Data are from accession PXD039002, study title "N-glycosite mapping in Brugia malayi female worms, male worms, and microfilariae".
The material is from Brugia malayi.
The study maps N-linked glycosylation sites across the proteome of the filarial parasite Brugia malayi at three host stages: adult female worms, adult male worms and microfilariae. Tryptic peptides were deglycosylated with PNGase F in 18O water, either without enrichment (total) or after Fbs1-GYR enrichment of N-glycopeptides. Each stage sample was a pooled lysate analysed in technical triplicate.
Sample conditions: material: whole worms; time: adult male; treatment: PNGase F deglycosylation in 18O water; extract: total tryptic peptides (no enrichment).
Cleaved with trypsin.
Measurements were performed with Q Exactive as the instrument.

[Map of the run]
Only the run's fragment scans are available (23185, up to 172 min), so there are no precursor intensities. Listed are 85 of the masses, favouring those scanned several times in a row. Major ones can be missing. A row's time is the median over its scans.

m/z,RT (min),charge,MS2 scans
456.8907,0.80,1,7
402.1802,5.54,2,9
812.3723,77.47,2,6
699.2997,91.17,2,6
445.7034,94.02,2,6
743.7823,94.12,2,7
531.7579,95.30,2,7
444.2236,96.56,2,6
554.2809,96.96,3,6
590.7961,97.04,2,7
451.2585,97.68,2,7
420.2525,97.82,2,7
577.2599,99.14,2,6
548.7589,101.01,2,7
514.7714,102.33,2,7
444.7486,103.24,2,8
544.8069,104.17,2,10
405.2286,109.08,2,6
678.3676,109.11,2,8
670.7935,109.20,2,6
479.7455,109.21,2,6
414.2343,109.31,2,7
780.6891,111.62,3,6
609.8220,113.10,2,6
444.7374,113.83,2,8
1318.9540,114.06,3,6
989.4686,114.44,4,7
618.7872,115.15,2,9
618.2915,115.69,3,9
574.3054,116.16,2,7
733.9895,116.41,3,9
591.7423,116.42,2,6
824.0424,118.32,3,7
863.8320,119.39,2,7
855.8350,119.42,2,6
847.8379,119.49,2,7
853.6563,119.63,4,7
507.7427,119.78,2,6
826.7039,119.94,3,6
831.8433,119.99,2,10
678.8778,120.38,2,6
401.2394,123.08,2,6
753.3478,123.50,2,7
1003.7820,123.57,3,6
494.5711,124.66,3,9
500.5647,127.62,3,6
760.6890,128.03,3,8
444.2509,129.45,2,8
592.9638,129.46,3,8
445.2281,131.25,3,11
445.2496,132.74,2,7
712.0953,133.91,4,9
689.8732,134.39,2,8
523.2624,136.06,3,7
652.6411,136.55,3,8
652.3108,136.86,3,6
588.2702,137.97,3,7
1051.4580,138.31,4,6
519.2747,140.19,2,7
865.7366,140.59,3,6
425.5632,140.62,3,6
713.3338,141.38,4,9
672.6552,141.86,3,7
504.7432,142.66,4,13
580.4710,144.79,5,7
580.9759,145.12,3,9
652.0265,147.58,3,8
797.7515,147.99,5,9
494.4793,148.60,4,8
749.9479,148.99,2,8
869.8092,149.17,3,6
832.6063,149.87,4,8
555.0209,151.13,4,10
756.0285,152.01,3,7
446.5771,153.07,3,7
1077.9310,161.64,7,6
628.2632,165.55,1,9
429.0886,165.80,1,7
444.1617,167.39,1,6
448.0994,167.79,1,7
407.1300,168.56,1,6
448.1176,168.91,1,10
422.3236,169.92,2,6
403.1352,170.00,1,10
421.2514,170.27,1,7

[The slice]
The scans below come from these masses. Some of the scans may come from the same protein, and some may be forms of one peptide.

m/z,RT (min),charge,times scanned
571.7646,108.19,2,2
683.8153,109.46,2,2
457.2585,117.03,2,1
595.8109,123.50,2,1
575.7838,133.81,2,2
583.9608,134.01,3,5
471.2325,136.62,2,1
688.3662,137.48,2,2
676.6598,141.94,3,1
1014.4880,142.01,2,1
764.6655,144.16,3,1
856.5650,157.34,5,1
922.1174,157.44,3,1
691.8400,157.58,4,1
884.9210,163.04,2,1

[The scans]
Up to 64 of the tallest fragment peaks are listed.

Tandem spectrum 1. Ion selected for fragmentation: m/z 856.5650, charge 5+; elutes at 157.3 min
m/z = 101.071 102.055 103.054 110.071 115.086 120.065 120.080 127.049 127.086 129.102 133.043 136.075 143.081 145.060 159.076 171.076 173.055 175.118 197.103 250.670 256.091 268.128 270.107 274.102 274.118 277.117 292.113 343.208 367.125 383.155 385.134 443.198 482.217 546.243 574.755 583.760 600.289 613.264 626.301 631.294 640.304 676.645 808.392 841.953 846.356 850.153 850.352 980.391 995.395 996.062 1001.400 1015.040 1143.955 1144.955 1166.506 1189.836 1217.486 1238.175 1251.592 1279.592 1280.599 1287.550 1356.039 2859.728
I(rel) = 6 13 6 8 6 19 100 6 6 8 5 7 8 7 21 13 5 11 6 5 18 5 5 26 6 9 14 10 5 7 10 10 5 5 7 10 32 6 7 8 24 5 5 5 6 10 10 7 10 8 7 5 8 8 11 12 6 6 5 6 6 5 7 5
Call: unknown

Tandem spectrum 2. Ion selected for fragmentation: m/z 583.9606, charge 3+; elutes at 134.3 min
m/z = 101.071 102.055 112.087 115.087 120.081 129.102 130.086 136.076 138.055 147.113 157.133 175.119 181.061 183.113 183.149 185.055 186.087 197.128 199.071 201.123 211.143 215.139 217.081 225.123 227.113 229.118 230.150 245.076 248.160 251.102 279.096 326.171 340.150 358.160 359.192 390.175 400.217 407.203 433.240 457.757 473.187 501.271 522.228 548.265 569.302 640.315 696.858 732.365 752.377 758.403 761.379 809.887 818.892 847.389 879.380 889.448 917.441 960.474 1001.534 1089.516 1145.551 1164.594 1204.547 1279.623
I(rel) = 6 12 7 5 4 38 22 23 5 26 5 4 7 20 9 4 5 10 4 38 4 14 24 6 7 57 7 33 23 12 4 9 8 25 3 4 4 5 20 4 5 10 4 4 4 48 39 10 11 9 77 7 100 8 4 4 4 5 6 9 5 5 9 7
Call: IDELDYSRPLDGQTK
Est. probability: 99%
Source protein: Succinate dehydrogenase [ubiquinone] flavoprotein subunit, mitochondrial (Bm1936, A0A0H5S8R3)
Peak identities: 147.11: y1; 248.16: y2; 433.24: y4; 548.27: y5; 758.40: y7; 457.76: y8^2; 1001.53: y9; 501.27: y9^2; 1164.59: y10; 1279.62: y11; 640.32: y11^2; 696.86: y12^2; 761.38: y13^2; 818.89: y14^2; 229.12: b2; 358.16: b3; 1089.52: b9; 129.10: y1-18; 130.09: y1-17; 230.15: y2-18; 359.19: y3-17; 752.38: y13-18^2; 809.89: y14-18^2; 340.15: b3-18; 201.12: a2; 183.15: internal-PL-28; 186.09: internal-GQ; 211.14: internal-PL; 217.08: internal-DE-28; 245.08: internal-DE; 251.10: internal-YS; 279.10: internal-DY; 326.17: internal-PLD; 407.20: internal-YSR; 473.19: internal-DELD; 522.23: internal-DYSR; 101.07: imm. Q; 102.06: imm. E; 112.09: imm. R-17; 136.08: imm. Y

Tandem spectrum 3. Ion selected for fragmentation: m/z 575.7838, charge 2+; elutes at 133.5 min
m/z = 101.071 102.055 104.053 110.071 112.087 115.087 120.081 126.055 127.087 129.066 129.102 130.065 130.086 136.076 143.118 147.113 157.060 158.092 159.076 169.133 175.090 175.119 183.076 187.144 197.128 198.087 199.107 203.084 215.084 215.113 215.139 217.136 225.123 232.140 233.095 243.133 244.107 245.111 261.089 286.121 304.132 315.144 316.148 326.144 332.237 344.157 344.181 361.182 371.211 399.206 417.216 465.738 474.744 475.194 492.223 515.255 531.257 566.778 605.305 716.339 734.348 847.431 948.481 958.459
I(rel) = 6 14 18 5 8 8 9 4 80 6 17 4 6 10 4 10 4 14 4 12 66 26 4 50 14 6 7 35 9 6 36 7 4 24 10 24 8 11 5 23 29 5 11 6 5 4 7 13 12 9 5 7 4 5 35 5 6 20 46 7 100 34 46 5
Call: AMTIEIMEGR
Est. probability: 99%
Source protein: Succinate dehydrogenase [ubiquinone] flavoprotein subunit, mitochondrial (Bm1936, A0A0H5S8R3)
Peak identities: 175.12: y1; 232.14: y2; 361.18: y3; 492.22: y4; 605.31: y5; 734.35: y6; 847.43: y7; 948.48: y8; 474.74: y8^2; 203.08: b2; 304.13: b3; 417.22: b4; 158.09: y1-17; 215.11: y2-17; 344.16: y3-17; 475.19: y4-17; 716.34: y6-18; 465.74: y8-18^2; 531.26: y9-18^2; 286.12: b3-18; 399.21: b4-18; 175.09: a2; 566.78: prec-18^2; 187.14: internal-TI-28; 197.13: internal-TI-18; 215.08: internal-MT-18; 215.14: internal-TI; 225.12: internal-IE-18; 233.10: internal-MT; 243.13: internal-IE; 261.09: internal-ME; 344.18: internal-TIE; 102.06: imm. E; 104.05: imm. M; 112.09: imm. R-17

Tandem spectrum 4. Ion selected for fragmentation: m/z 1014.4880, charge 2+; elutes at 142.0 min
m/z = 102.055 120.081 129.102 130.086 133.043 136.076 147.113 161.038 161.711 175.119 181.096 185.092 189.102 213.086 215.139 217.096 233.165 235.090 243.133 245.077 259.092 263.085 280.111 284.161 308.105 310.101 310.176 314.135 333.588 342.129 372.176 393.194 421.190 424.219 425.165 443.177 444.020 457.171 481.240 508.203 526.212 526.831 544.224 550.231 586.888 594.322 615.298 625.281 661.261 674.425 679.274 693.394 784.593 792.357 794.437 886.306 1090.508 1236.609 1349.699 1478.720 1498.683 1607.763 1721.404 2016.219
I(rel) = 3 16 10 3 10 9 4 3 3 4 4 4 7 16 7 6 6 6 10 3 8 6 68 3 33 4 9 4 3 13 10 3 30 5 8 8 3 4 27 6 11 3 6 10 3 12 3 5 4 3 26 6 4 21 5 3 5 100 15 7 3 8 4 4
Call: C[Carbamidomethyl]FIEEIPDETTVIGNYK
Est. probability: 99%
Source protein: Bm6940 (Bm6940, A0A0J9XZE2)
Peak identities: 147.11: y1; 310.18: y2; 424.22: y3; 481.24: y4; 594.32: y5; 693.39: y6; 794.44: y7; 1236.61: y11; 1349.70: y12; 1478.72: y13; 1607.76: y14; 308.11: b2; 421.19: b3; 550.23: b4; 679.27: b5; 792.36: b6; 129.10: y1-18; 130.09: y1-17; 661.26: b5-18; 133.04: a1; 280.11: a2; 393.19: a3; 185.09: internal-PD-28; 213.09: internal-PD; 215.14: internal-IE-28; 243.13: internal-IE; 245.08: internal-DE; 259.09: internal-EE; 342.13: internal-PDE; 372.18: internal-IEE; 443.18: internal-PDET; 544.22: internal-PDETT; 102.06: imm. E; 120.08: imm. F; 136.08: imm. Y

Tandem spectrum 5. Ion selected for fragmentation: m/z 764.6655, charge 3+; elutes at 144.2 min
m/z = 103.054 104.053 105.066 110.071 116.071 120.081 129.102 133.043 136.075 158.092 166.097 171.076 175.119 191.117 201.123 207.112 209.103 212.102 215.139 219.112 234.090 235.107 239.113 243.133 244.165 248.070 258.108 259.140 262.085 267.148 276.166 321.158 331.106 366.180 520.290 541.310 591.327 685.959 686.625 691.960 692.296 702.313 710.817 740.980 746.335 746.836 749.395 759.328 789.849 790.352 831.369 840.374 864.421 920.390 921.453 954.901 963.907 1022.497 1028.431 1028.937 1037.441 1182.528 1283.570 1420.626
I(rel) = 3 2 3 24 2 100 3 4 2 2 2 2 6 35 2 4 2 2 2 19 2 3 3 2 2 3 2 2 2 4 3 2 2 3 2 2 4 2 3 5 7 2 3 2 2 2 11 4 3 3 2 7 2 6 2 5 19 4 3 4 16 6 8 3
Call: AFFSC[Carbamidomethyl]TSAHTC[Carbamidomethyl]TGDGTAMITR
Est. probability: 99%
Source protein: Succinate dehydrogenase [ubiquinone] flavoprotein subunit, mitochondrial (Bm1936, A0A0H5S8R3)
Peak identities: 175.12: y1; 276.17: y2; 520.29: y4; 591.33: y5; 749.40: y7; 864.42: y8; 1022.50: y10; 1182.53: y11; 1283.57: y12; 1420.63: y13; 710.82: y13^2; 746.34: y14^2; 789.85: y15^2; 840.37: y16^2; 920.39: y17^2; 963.91: y18^2; 1037.44: y19^2; 691.96: y19^3; 740.98: y20^3; 219.11: b2; 366.18: b3; 158.09: y1-17; 259.14: y2-17; 831.37: y16-18^2; 954.90: y18-18^2; 1028.43: y19-18^2; 191.12: a2; 207.11: internal-FS-28; 209.10: internal-AH; 215.14: internal-IT; 234.09: internal-C[Carbamidomethyl]T-28; 235.11: internal-FS; 239.11: internal-HT; 248.07: internal-SC[Carbamidomethyl]; 262.09: internal-C[Carbamidomethyl]T; 104.05: imm. M; 110.07: imm. H; 120.08: imm. F; 133.04: imm. C(cam); 692.30: y19^3+i; 746.84: y14^2+i; 790.35: y15^2+i; 1028.94: y19-18^2+i

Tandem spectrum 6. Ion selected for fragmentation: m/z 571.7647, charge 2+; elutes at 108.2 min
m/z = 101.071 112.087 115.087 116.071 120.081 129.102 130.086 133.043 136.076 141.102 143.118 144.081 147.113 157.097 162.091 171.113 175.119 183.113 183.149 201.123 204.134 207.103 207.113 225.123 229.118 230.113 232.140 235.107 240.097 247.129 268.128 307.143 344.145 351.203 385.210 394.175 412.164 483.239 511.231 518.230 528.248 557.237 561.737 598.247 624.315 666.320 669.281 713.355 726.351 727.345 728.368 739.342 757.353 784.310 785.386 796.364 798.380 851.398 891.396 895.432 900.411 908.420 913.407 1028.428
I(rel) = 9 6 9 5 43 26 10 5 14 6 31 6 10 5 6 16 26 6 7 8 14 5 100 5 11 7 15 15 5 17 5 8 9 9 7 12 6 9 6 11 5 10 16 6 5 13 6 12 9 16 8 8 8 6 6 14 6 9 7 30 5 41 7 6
Call: SFGGQSNNFGK
Est. probability: 99%
Source protein: Succinate dehydrogenase [ubiquinone] flavoprotein subunit, mitochondrial (Bm1936, A0A0H5S8R3)
Peak identities: 147.11: y1; 204.13: y2; 351.20: y3; 666.32: y6; 851.40: y8; 908.42: y9; 528.25: y10^2; 235.11: b2; 129.10: y1-18; 130.09: y1-17; 891.40: y9-17; 207.11: a2; 101.07: imm. Q; 120.08: imm. F
Apparently also in the isolation window: LDDAGIYSC[Carbamidomethyl]K (2+, m/z 571.26): 229.12: b2; 307.14: y2; 344.15: b3; 394.18: y3; 557.24: y4; 727.35: y6; 798.38: y7; 913.41: y8; 1028.43: y9

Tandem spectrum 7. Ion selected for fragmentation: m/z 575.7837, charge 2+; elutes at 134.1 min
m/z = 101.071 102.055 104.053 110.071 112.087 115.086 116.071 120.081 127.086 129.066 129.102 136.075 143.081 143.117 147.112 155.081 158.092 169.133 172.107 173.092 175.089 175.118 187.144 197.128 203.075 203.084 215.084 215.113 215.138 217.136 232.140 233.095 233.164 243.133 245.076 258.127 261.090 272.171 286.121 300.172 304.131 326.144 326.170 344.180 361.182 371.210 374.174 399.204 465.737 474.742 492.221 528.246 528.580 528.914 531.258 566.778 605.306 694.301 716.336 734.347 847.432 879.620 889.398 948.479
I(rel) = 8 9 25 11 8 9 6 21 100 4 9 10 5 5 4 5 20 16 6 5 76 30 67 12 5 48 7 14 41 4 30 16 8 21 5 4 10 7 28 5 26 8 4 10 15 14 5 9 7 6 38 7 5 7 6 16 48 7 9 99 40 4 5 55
Same precursor as scan 3. The peaks in common include that scan's y2, y3, y4, y5, y6, y7, y8 and y8^2.
Call: AMTIEIMEGR
Est. probability: 99%
Source protein: Succinate dehydrogenase [ubiquinone] flavoprotein subunit, mitochondrial (Bm1936, A0A0H5S8R3)
Peak identities: 175.12: y1; 232.14: y2; 361.18: y3; 492.22: y4; 605.31: y5; 734.35: y6; 847.43: y7; 948.48: y8; 474.74: y8^2; 203.08: b2; 304.13: b3; 158.09: y1-17; 215.11: y2-17; 716.34: y6-18; 465.74: y8-18^2; 531.26: y9-18^2; 286.12: b3-18; 399.20: b4-18; 528.25: b5-18; 175.09: a2; 566.78: prec-18^2; 187.14: internal-TI-28; 197.13: internal-TI-18; 215.08: internal-MT-18; 215.14: internal-TI; 233.10: internal-MT; 243.13: internal-IE; 261.09: internal-ME; 326.17: internal-TIE-18; 344.18: internal-TIE; 374.17: internal-EIM; 102.06: imm. E; 104.05: imm. M; 112.09: imm. R-17

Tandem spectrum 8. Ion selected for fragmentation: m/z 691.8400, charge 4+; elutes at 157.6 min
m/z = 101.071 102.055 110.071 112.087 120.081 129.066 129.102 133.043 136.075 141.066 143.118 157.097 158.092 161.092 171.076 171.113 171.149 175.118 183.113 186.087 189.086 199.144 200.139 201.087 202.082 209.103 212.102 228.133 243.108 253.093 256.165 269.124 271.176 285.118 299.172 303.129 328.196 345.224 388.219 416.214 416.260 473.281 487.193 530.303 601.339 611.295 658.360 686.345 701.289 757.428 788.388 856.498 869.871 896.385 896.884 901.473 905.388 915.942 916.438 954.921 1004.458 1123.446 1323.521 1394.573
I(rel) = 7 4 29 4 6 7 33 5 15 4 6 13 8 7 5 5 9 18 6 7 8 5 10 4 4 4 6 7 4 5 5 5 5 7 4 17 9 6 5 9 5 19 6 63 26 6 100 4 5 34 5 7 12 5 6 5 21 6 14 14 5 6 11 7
Call: TSNIAEYC[Carbamidomethyl]VVDHAYDAVVVGAGGAGLR
Est. probability: 99%
Source protein: Succinate dehydrogenase [ubiquinone] flavoprotein subunit, mitochondrial (Bm1936, A0A0H5S8R3)
Peak identities: 175.12: y1; 345.22: y3; 416.26: y4; 473.28: y5; 530.30: y6; 601.34: y7; 658.36: y8; 757.43: y9; 856.50: y10; 189.09: b2; 303.13: b3; 416.21: b4; 869.87: b15^2; 905.39: b16^2; 954.92: b17^2; 1004.46: b18^2; 158.09: y1-17; 271.18: y2-17; 328.20: y3-17; 171.08: b2-18; 285.12: b3-18; 896.39: b16-18^2; 161.09: a2; 388.22: a4; 101.07: internal-GA-28; 129.07: internal-GA; 129.10: internal-VG-28; 143.12: internal-AV-28; 157.10: internal-VG; 171.11: internal-AV; 171.15: internal-VV-28; 186.09: internal-GAG; 199.14: internal-VV; 200.14: internal-NI-28; 201.09: internal-AE; 202.08: internal-SN; 209.10: internal-HA; 228.13: internal-NI; 243.11: internal-GAGG; 253.09: internal-DH; 256.17: internal-VVG; 299.17: internal-NIA; 487.19: internal-DHAY; 102.06: imm. E; 110.07: imm. H; 112.09: imm. R-17; 133.04: imm. C(cam); 136.08: imm. Y; 896.88: b16-18^2+i

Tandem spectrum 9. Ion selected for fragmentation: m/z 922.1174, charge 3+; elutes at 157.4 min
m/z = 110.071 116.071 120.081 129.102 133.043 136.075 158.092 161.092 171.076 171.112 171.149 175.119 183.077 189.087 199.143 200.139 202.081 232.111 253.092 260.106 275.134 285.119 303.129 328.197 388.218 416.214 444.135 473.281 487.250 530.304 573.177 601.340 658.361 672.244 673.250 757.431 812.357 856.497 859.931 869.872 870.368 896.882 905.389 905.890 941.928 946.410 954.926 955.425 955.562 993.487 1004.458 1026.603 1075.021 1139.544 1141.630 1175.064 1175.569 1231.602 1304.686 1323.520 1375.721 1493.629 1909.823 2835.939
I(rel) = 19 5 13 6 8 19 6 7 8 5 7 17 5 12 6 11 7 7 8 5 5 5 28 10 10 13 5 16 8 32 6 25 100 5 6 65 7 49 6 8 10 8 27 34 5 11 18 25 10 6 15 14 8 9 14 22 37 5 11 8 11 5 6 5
Same neutral mass as scan 8, in a different charge state and at about the same time. Recurring here: that scan's b18^2, y1, y5, y6, y7, y8, y9 and y10.
Call: TSNIAEYC[Carbamidomethyl]VVDHAYDAVVVGAGGAGLR
Est. probability: 99%
Source protein: Succinate dehydrogenase [ubiquinone] flavoprotein subunit, mitochondrial (Bm1936, A0A0H5S8R3)
Peak identities: 175.12: y1; 473.28: y5; 530.30: y6; 601.34: y7; 658.36: y8; 757.43: y9; 856.50: y10; 955.56: y11; 1026.60: y12; 1141.63: y13; 1304.69: y14; 1375.72: y15; 993.49: y20^2; 1075.02: y21^2; 1139.54: y22^2; 1231.60: y24^2; 189.09: b2; 303.13: b3; 416.21: b4; 487.25: b5; 812.36: b14^2; 869.87: b15^2; 905.39: b16^2; 954.93: b17^2; 1004.46: b18^2; 158.09: y1-17; 328.20: y3-17; 171.08: b2-18; 285.12: b3-18; 896.88: b16-17^2; 946.41: b17-17^2; 161.09: a2; 275.13: a3; 388.22: a4; 171.11: internal-AV; 171.15: internal-VV-28; 199.14: internal-VV; 202.08: internal-SN; 232.11: internal-C[Carbamidomethyl]V-28; 253.09: internal-DH; 260.11: internal-C[Carbamidomethyl]V; 110.07: imm. H; 133.04: imm. C(cam); 136.08: imm. Y; 870.37: b15^2+i; 905.89: b16^2+i; 955.43: b17^2+i

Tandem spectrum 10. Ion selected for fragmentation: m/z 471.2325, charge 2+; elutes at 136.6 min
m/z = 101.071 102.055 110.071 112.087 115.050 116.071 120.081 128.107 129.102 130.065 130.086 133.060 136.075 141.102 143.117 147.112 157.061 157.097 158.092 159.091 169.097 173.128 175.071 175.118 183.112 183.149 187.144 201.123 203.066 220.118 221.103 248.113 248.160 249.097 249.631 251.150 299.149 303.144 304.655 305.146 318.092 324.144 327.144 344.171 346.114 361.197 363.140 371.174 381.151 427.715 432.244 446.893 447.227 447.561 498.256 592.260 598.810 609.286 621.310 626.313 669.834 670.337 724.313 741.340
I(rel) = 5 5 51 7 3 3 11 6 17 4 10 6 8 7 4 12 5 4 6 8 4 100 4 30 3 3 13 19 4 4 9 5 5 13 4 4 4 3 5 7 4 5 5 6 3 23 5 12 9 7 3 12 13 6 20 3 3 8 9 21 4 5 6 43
Call: SLDQHWR
Est. probability: 99%
Source protein: Succinate dehydrogenase [ubiquinone] flavoprotein subunit, mitochondrial (Bm1936, A0A0H5S8R3)
Peak identities: 175.12: y1; 361.20: y2; 498.26: y3; 626.31: y4; 741.34: y5; 371.17: y5^2; 427.72: y6^2; 201.12: b2; 158.09: y1-17; 344.17: y2-17; 609.29: y4-17; 305.15: y4-17^2; 724.31: y5-17; 183.11: b2-18; 173.13: a2; 324.14: internal-HW; 381.15: internal-DQH; 101.07: imm. Q; 110.07: imm. H; 112.09: imm. R-17; 159.09: imm. W

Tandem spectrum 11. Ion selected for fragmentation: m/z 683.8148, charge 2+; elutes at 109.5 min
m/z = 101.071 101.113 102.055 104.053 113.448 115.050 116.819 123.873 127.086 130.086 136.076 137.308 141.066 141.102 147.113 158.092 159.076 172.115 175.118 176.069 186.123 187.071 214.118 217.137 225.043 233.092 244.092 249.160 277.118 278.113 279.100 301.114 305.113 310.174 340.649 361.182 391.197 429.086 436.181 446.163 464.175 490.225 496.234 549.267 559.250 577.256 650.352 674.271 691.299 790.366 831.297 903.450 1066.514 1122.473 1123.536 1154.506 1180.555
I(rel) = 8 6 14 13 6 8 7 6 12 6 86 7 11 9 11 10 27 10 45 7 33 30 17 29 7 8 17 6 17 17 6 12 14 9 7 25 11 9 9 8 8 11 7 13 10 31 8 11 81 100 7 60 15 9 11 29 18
Call: GEGGYLVNSEGER
Est. probability: 99%
Source protein: Succinate dehydrogenase [ubiquinone] flavoprotein subunit, mitochondrial (Bm1936, A0A0H5S8R3)
Peak identities: 175.12: y1; 361.18: y3; 490.23: y4; 691.30: y6; 903.45: y8; 1066.51: y9; 1123.54: y10; 1180.56: y11; 187.07: b2; 244.09: b3; 301.11: b4; 464.18: b5; 577.26: b6; 790.37: b8; 158.09: y1-17; 674.27: y6-17; 446.16: b5-18; 559.25: b6-18; 159.08: a2; 436.18: a5; 549.27: a6; 115.05: internal-GG; 186.12: internal-VN-28; 214.12: internal-VN; 278.11: internal-GGY; 391.20: internal-GGYL; 102.06: imm. E; 136.08: imm. Y

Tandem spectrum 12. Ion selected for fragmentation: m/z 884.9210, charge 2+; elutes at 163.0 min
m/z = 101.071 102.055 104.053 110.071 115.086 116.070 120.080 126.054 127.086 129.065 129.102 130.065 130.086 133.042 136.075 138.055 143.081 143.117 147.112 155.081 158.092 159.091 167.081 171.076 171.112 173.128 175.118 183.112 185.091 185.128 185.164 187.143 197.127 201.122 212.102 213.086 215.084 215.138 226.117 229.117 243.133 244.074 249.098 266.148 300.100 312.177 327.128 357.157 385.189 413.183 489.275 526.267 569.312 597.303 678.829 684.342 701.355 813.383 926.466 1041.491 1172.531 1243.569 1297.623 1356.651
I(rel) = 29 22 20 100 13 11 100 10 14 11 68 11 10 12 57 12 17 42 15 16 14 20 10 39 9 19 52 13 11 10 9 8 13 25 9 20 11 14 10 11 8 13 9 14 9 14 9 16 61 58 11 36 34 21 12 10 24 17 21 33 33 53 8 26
Call: C[Pyro-carbamidomethyl]VGIIAMDLEDGSIHR
Est. probability: 70%
Next best: another sequence or form (confidence 30%)
Source protein: Succinate dehydrogenase [ubiquinone] flavoprotein subunit, mitochondrial (Bm1936, A0A0H5S8R3), if the peptide is right
Peak identities: 175.12: y1; 312.18: y2; 569.31: y5; 684.34: y6; 813.38: y7; 926.47: y8; 1041.49: y9; 1172.53: y10; 1243.57: y11; 1356.65: y12; 678.83: y12^2; 300.10: b3; 413.18: b4; 526.27: b5; 597.30: b6; 158.09: y1-17; 215.08: a2; 385.19: a4; 102.06: imm. E; 104.05: imm. M; 110.07: imm. H

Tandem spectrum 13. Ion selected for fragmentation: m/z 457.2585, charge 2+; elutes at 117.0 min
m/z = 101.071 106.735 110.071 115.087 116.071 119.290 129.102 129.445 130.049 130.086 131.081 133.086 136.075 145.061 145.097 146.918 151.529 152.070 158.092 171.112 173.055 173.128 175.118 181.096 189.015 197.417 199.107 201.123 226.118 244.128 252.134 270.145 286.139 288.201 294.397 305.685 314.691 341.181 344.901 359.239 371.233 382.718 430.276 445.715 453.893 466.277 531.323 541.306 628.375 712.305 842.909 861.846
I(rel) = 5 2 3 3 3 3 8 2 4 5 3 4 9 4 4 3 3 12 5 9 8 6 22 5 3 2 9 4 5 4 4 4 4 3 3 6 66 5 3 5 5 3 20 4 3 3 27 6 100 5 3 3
Call: GDIPTAALR
Est. probability: 99%
Source protein: Succinate dehydrogenase [ubiquinone] flavoprotein subunit, mitochondrial (Bm1936, A0A0H5S8R3)
Peak identities: 175.12: y1; 288.20: y2; 359.24: y3; 430.28: y4; 531.32: y5; 628.38: y6; 314.69: y6^2; 371.23: y7^2; 173.06: b2; 286.14: b3; 158.09: y1-17; 305.69: y6-18^2; 145.06: a2; 171.11: internal-PT-28; 181.10: internal-PT-18; 199.11: internal-PT; 226.12: internal-TAA-18; 244.13: internal-TAA; 252.13: internal-PTA-18; 270.15: internal-PTA; 341.18: internal-PTAA

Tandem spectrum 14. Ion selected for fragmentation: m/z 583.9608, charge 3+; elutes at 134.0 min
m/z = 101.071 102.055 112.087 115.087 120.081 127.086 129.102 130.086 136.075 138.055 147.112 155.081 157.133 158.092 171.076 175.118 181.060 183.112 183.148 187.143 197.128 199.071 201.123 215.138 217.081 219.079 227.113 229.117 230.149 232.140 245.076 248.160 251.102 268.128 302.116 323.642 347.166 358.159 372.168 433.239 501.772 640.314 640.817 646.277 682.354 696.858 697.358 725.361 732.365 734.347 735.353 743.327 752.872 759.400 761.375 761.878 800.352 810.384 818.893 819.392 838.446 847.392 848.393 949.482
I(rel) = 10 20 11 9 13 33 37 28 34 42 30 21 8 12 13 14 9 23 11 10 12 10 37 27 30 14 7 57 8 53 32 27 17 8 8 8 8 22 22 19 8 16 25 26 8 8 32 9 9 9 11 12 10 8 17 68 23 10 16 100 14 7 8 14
Same precursor as scan 2 and at about the same time. Recurring here: scan 2's b3, y1, y2, y4, y11^2, y12^2, y13^2 and y14^2.
Call: IDELDYSRPLDGQTK
Est. probability: 99%
Source protein: Succinate dehydrogenase [ubiquinone] flavoprotein subunit, mitochondrial (Bm1936, A0A0H5S8R3)
Peak identities: 147.11: y1; 248.16: y2; 433.24: y4; 640.31: y11^2; 696.86: y12^2; 761.38: y13^2; 818.89: y14^2; 229.12: b2; 358.16: b3; 129.10: y1-18; 130.09: y1-17; 230.15: y2-18; 752.87: y13-17^2; 810.38: y14-17^2; 201.12: a2; 101.07: imm. Q; 102.06: imm. E; 112.09: imm. R-17; 136.08: imm. Y; 640.82: y11^2+i

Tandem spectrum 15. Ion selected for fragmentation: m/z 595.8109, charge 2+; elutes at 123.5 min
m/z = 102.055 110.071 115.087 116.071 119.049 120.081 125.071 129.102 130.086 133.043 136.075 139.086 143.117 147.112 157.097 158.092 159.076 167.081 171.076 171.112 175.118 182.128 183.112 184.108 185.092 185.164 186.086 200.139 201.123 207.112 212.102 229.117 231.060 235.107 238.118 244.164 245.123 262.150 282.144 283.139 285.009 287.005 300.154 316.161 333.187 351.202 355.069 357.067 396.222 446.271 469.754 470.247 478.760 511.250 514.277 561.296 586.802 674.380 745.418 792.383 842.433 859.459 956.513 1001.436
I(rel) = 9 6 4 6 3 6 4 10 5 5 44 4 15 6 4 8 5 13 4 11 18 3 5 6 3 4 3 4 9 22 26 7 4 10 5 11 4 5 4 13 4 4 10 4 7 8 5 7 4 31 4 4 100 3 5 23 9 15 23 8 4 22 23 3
Call: YAPNALDLASR
Est. probability: 99%
Source protein: Succinate dehydrogenase [ubiquinone] flavoprotein subunit, mitochondrial (Bm1936, A0A0H5S8R3)
Peak identities: 175.12: y1; 262.15: y2; 333.19: y3; 446.27: y4; 561.30: y5; 674.38: y6; 745.42: y7; 859.46: y8; 956.51: y9; 478.76: y9^2; 514.28: y10^2; 235.11: b2; 158.09: y1-17; 245.12: y2-17; 316.16: y3-17; 842.43: y8-17; 469.75: y9-18^2; 470.25: y9-17^2; 207.11: a2; 586.80: prec-18^2; 159.08: internal-AS; 184.11: internal-PN-28; 186.09: internal-NA; 201.12: internal-LD-28; 212.10: internal-PN; 229.12: internal-LD; 283.14: internal-APN; 300.15: internal-ALD; 396.22: internal-PNAL; 511.25: internal-PNALD; 136.08: imm. Y

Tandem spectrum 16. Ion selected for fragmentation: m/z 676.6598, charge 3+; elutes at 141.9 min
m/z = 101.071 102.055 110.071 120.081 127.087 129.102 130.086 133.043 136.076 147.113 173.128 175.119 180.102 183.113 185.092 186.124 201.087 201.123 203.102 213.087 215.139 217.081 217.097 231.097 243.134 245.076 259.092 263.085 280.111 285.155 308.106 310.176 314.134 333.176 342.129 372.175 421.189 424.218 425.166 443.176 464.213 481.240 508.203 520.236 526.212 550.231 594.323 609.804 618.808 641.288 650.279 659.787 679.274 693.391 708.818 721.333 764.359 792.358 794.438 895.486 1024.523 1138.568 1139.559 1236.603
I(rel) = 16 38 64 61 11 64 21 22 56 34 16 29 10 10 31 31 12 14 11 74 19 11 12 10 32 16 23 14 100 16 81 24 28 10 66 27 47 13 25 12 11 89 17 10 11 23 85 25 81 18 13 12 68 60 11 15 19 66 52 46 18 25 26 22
Same neutral mass as scan 4, at another charge and at about the same time. The peaks in common include that scan's y1, y2, y3, y4, y5, y6, y7 and y11.
Call: C[Carbamidomethyl]FIEEIPDETTVIGNYK
Est. probability: 99%
Source protein: Bm6940 (Bm6940, A0A0J9XZE2)
Peak identities: 147.11: y1; 310.18: y2; 424.22: y3; 481.24: y4; 594.32: y5; 693.39: y6; 794.44: y7; 895.49: y8; 1024.52: y9; 1139.56: y10; 1236.60: y11; 618.81: y11^2; 308.11: b2; 421.19: b3; 550.23: b4; 679.27: b5; 792.36: b6; 129.10: y1-18; 130.09: y1-17; 464.21: y4-17; 609.80: y11-18^2; 133.04: a1; 280.11: a2; 764.36: a6; 173.13: internal-TV-28; 183.11: internal-TV-18; 185.09: internal-PD-28; 201.12: internal-TV; 203.10: internal-TT; 213.09: internal-PD; 215.14: internal-IE-28; 217.08: internal-DE-28; 231.10: internal-ET; 243.13: internal-IE; 245.08: internal-DE; 259.09: internal-EE; 285.16: internal-IGN; 342.13: internal-PDE; 372.18: internal-IEE; 443.18: internal-PDET; 102.06: imm. E; 120.08: imm. F; 136.08: imm. Y

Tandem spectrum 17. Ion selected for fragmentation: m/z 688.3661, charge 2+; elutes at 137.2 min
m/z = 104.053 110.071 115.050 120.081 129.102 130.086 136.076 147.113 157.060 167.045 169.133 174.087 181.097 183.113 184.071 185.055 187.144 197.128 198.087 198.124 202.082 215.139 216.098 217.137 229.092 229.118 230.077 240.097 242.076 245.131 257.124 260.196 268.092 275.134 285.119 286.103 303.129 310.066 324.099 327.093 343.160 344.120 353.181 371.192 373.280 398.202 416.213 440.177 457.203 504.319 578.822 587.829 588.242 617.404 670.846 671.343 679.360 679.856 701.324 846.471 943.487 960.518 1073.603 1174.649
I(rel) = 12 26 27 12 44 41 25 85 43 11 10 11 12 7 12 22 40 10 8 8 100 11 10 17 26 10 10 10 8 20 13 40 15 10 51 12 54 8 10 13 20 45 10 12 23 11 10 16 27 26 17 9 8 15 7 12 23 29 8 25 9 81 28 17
Call: no confident match

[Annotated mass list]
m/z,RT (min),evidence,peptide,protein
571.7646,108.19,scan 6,SFGGQSNNFGK,"Succinate dehydrogenase [ubiquinone] flavoprotein subunit, mitochondrial (A0A0H5S8R3)"
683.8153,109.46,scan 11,GEGGYLVNSEGER,"Succinate dehydrogenase [ubiquinone] flavoprotein subunit, mitochondrial (A0A0H5S8R3)"
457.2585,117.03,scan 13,GDIPTAALR,"Succinate dehydrogenase [ubiquinone] flavoprotein subunit, mitochondrial (A0A0H5S8R3)"
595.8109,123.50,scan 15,YAPNALDLASR,"Succinate dehydrogenase [ubiquinone] flavoprotein subunit, mitochondrial (A0A0H5S8R3)"
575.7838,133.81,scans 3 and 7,AMTIEIMEGR,"Succinate dehydrogenase [ubiquinone] flavoprotein subunit, mitochondrial (A0A0H5S8R3)"
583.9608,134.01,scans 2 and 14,IDELDYSRPLDGQTK,"Succinate dehydrogenase [ubiquinone] flavoprotein subunit, mitochondrial (A0A0H5S8R3)"
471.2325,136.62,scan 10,SLDQHWR,"Succinate dehydrogenase [ubiquinone] flavoprotein subunit, mitochondrial (A0A0H5S8R3)"
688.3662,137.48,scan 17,not assigned,-
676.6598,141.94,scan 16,C[Carbamidomethyl]FIEEIPDETTVIGNYK,Bm6940 (A0A0J9XZE2)
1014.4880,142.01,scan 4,C[Carbamidomethyl]FIEEIPDETTVIGNYK,Bm6940 (A0A0J9XZE2)
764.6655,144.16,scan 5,AFFSC[Carbamidomethyl]TSAHTC[Carbamidomethyl]TGDGTAMITR,"Succinate dehydrogenase [ubiquinone] flavoprotein subunit, mitochondrial (A0A0H5S8R3)"
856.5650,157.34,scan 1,not assigned,-
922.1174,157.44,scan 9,TSNIAEYC[Carbamidomethyl]VVDHAYDAVVVGAGGAGLR,"Succinate dehydrogenase [ubiquinone] flavoprotein subunit, mitochondrial (A0A0H5S8R3)"
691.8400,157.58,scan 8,TSNIAEYC[Carbamidomethyl]VVDHAYDAVVVGAGGAGLR,"Succinate dehydrogenase [ubiquinone] flavoprotein subunit, mitochondrial (A0A0H5S8R3)"
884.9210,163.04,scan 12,C[Pyro-carbamidomethyl]VGIIAMDLEDGSIHR (uncertain),"Succinate dehydrogenase [ubiquinone] flavoprotein subunit, mitochondrial (A0A0H5S8R3), if the peptide is right"

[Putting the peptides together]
- Scans 2, 3, 5, 6, 7, 8, 9, 10, 11, 13, 14 and 15: 9 peptides of Succinate dehydrogenase [ubiquinone] flavoprotein subunit, mitochondrial (Bm1936, A0A0H5S8R3). These scans cover residues 50-76, 173-183, 263-283, 314-326, 331-341, 347-356, 507-515, 604-618 and 620-626 of its 667 residues. Scan 12 may belong here too.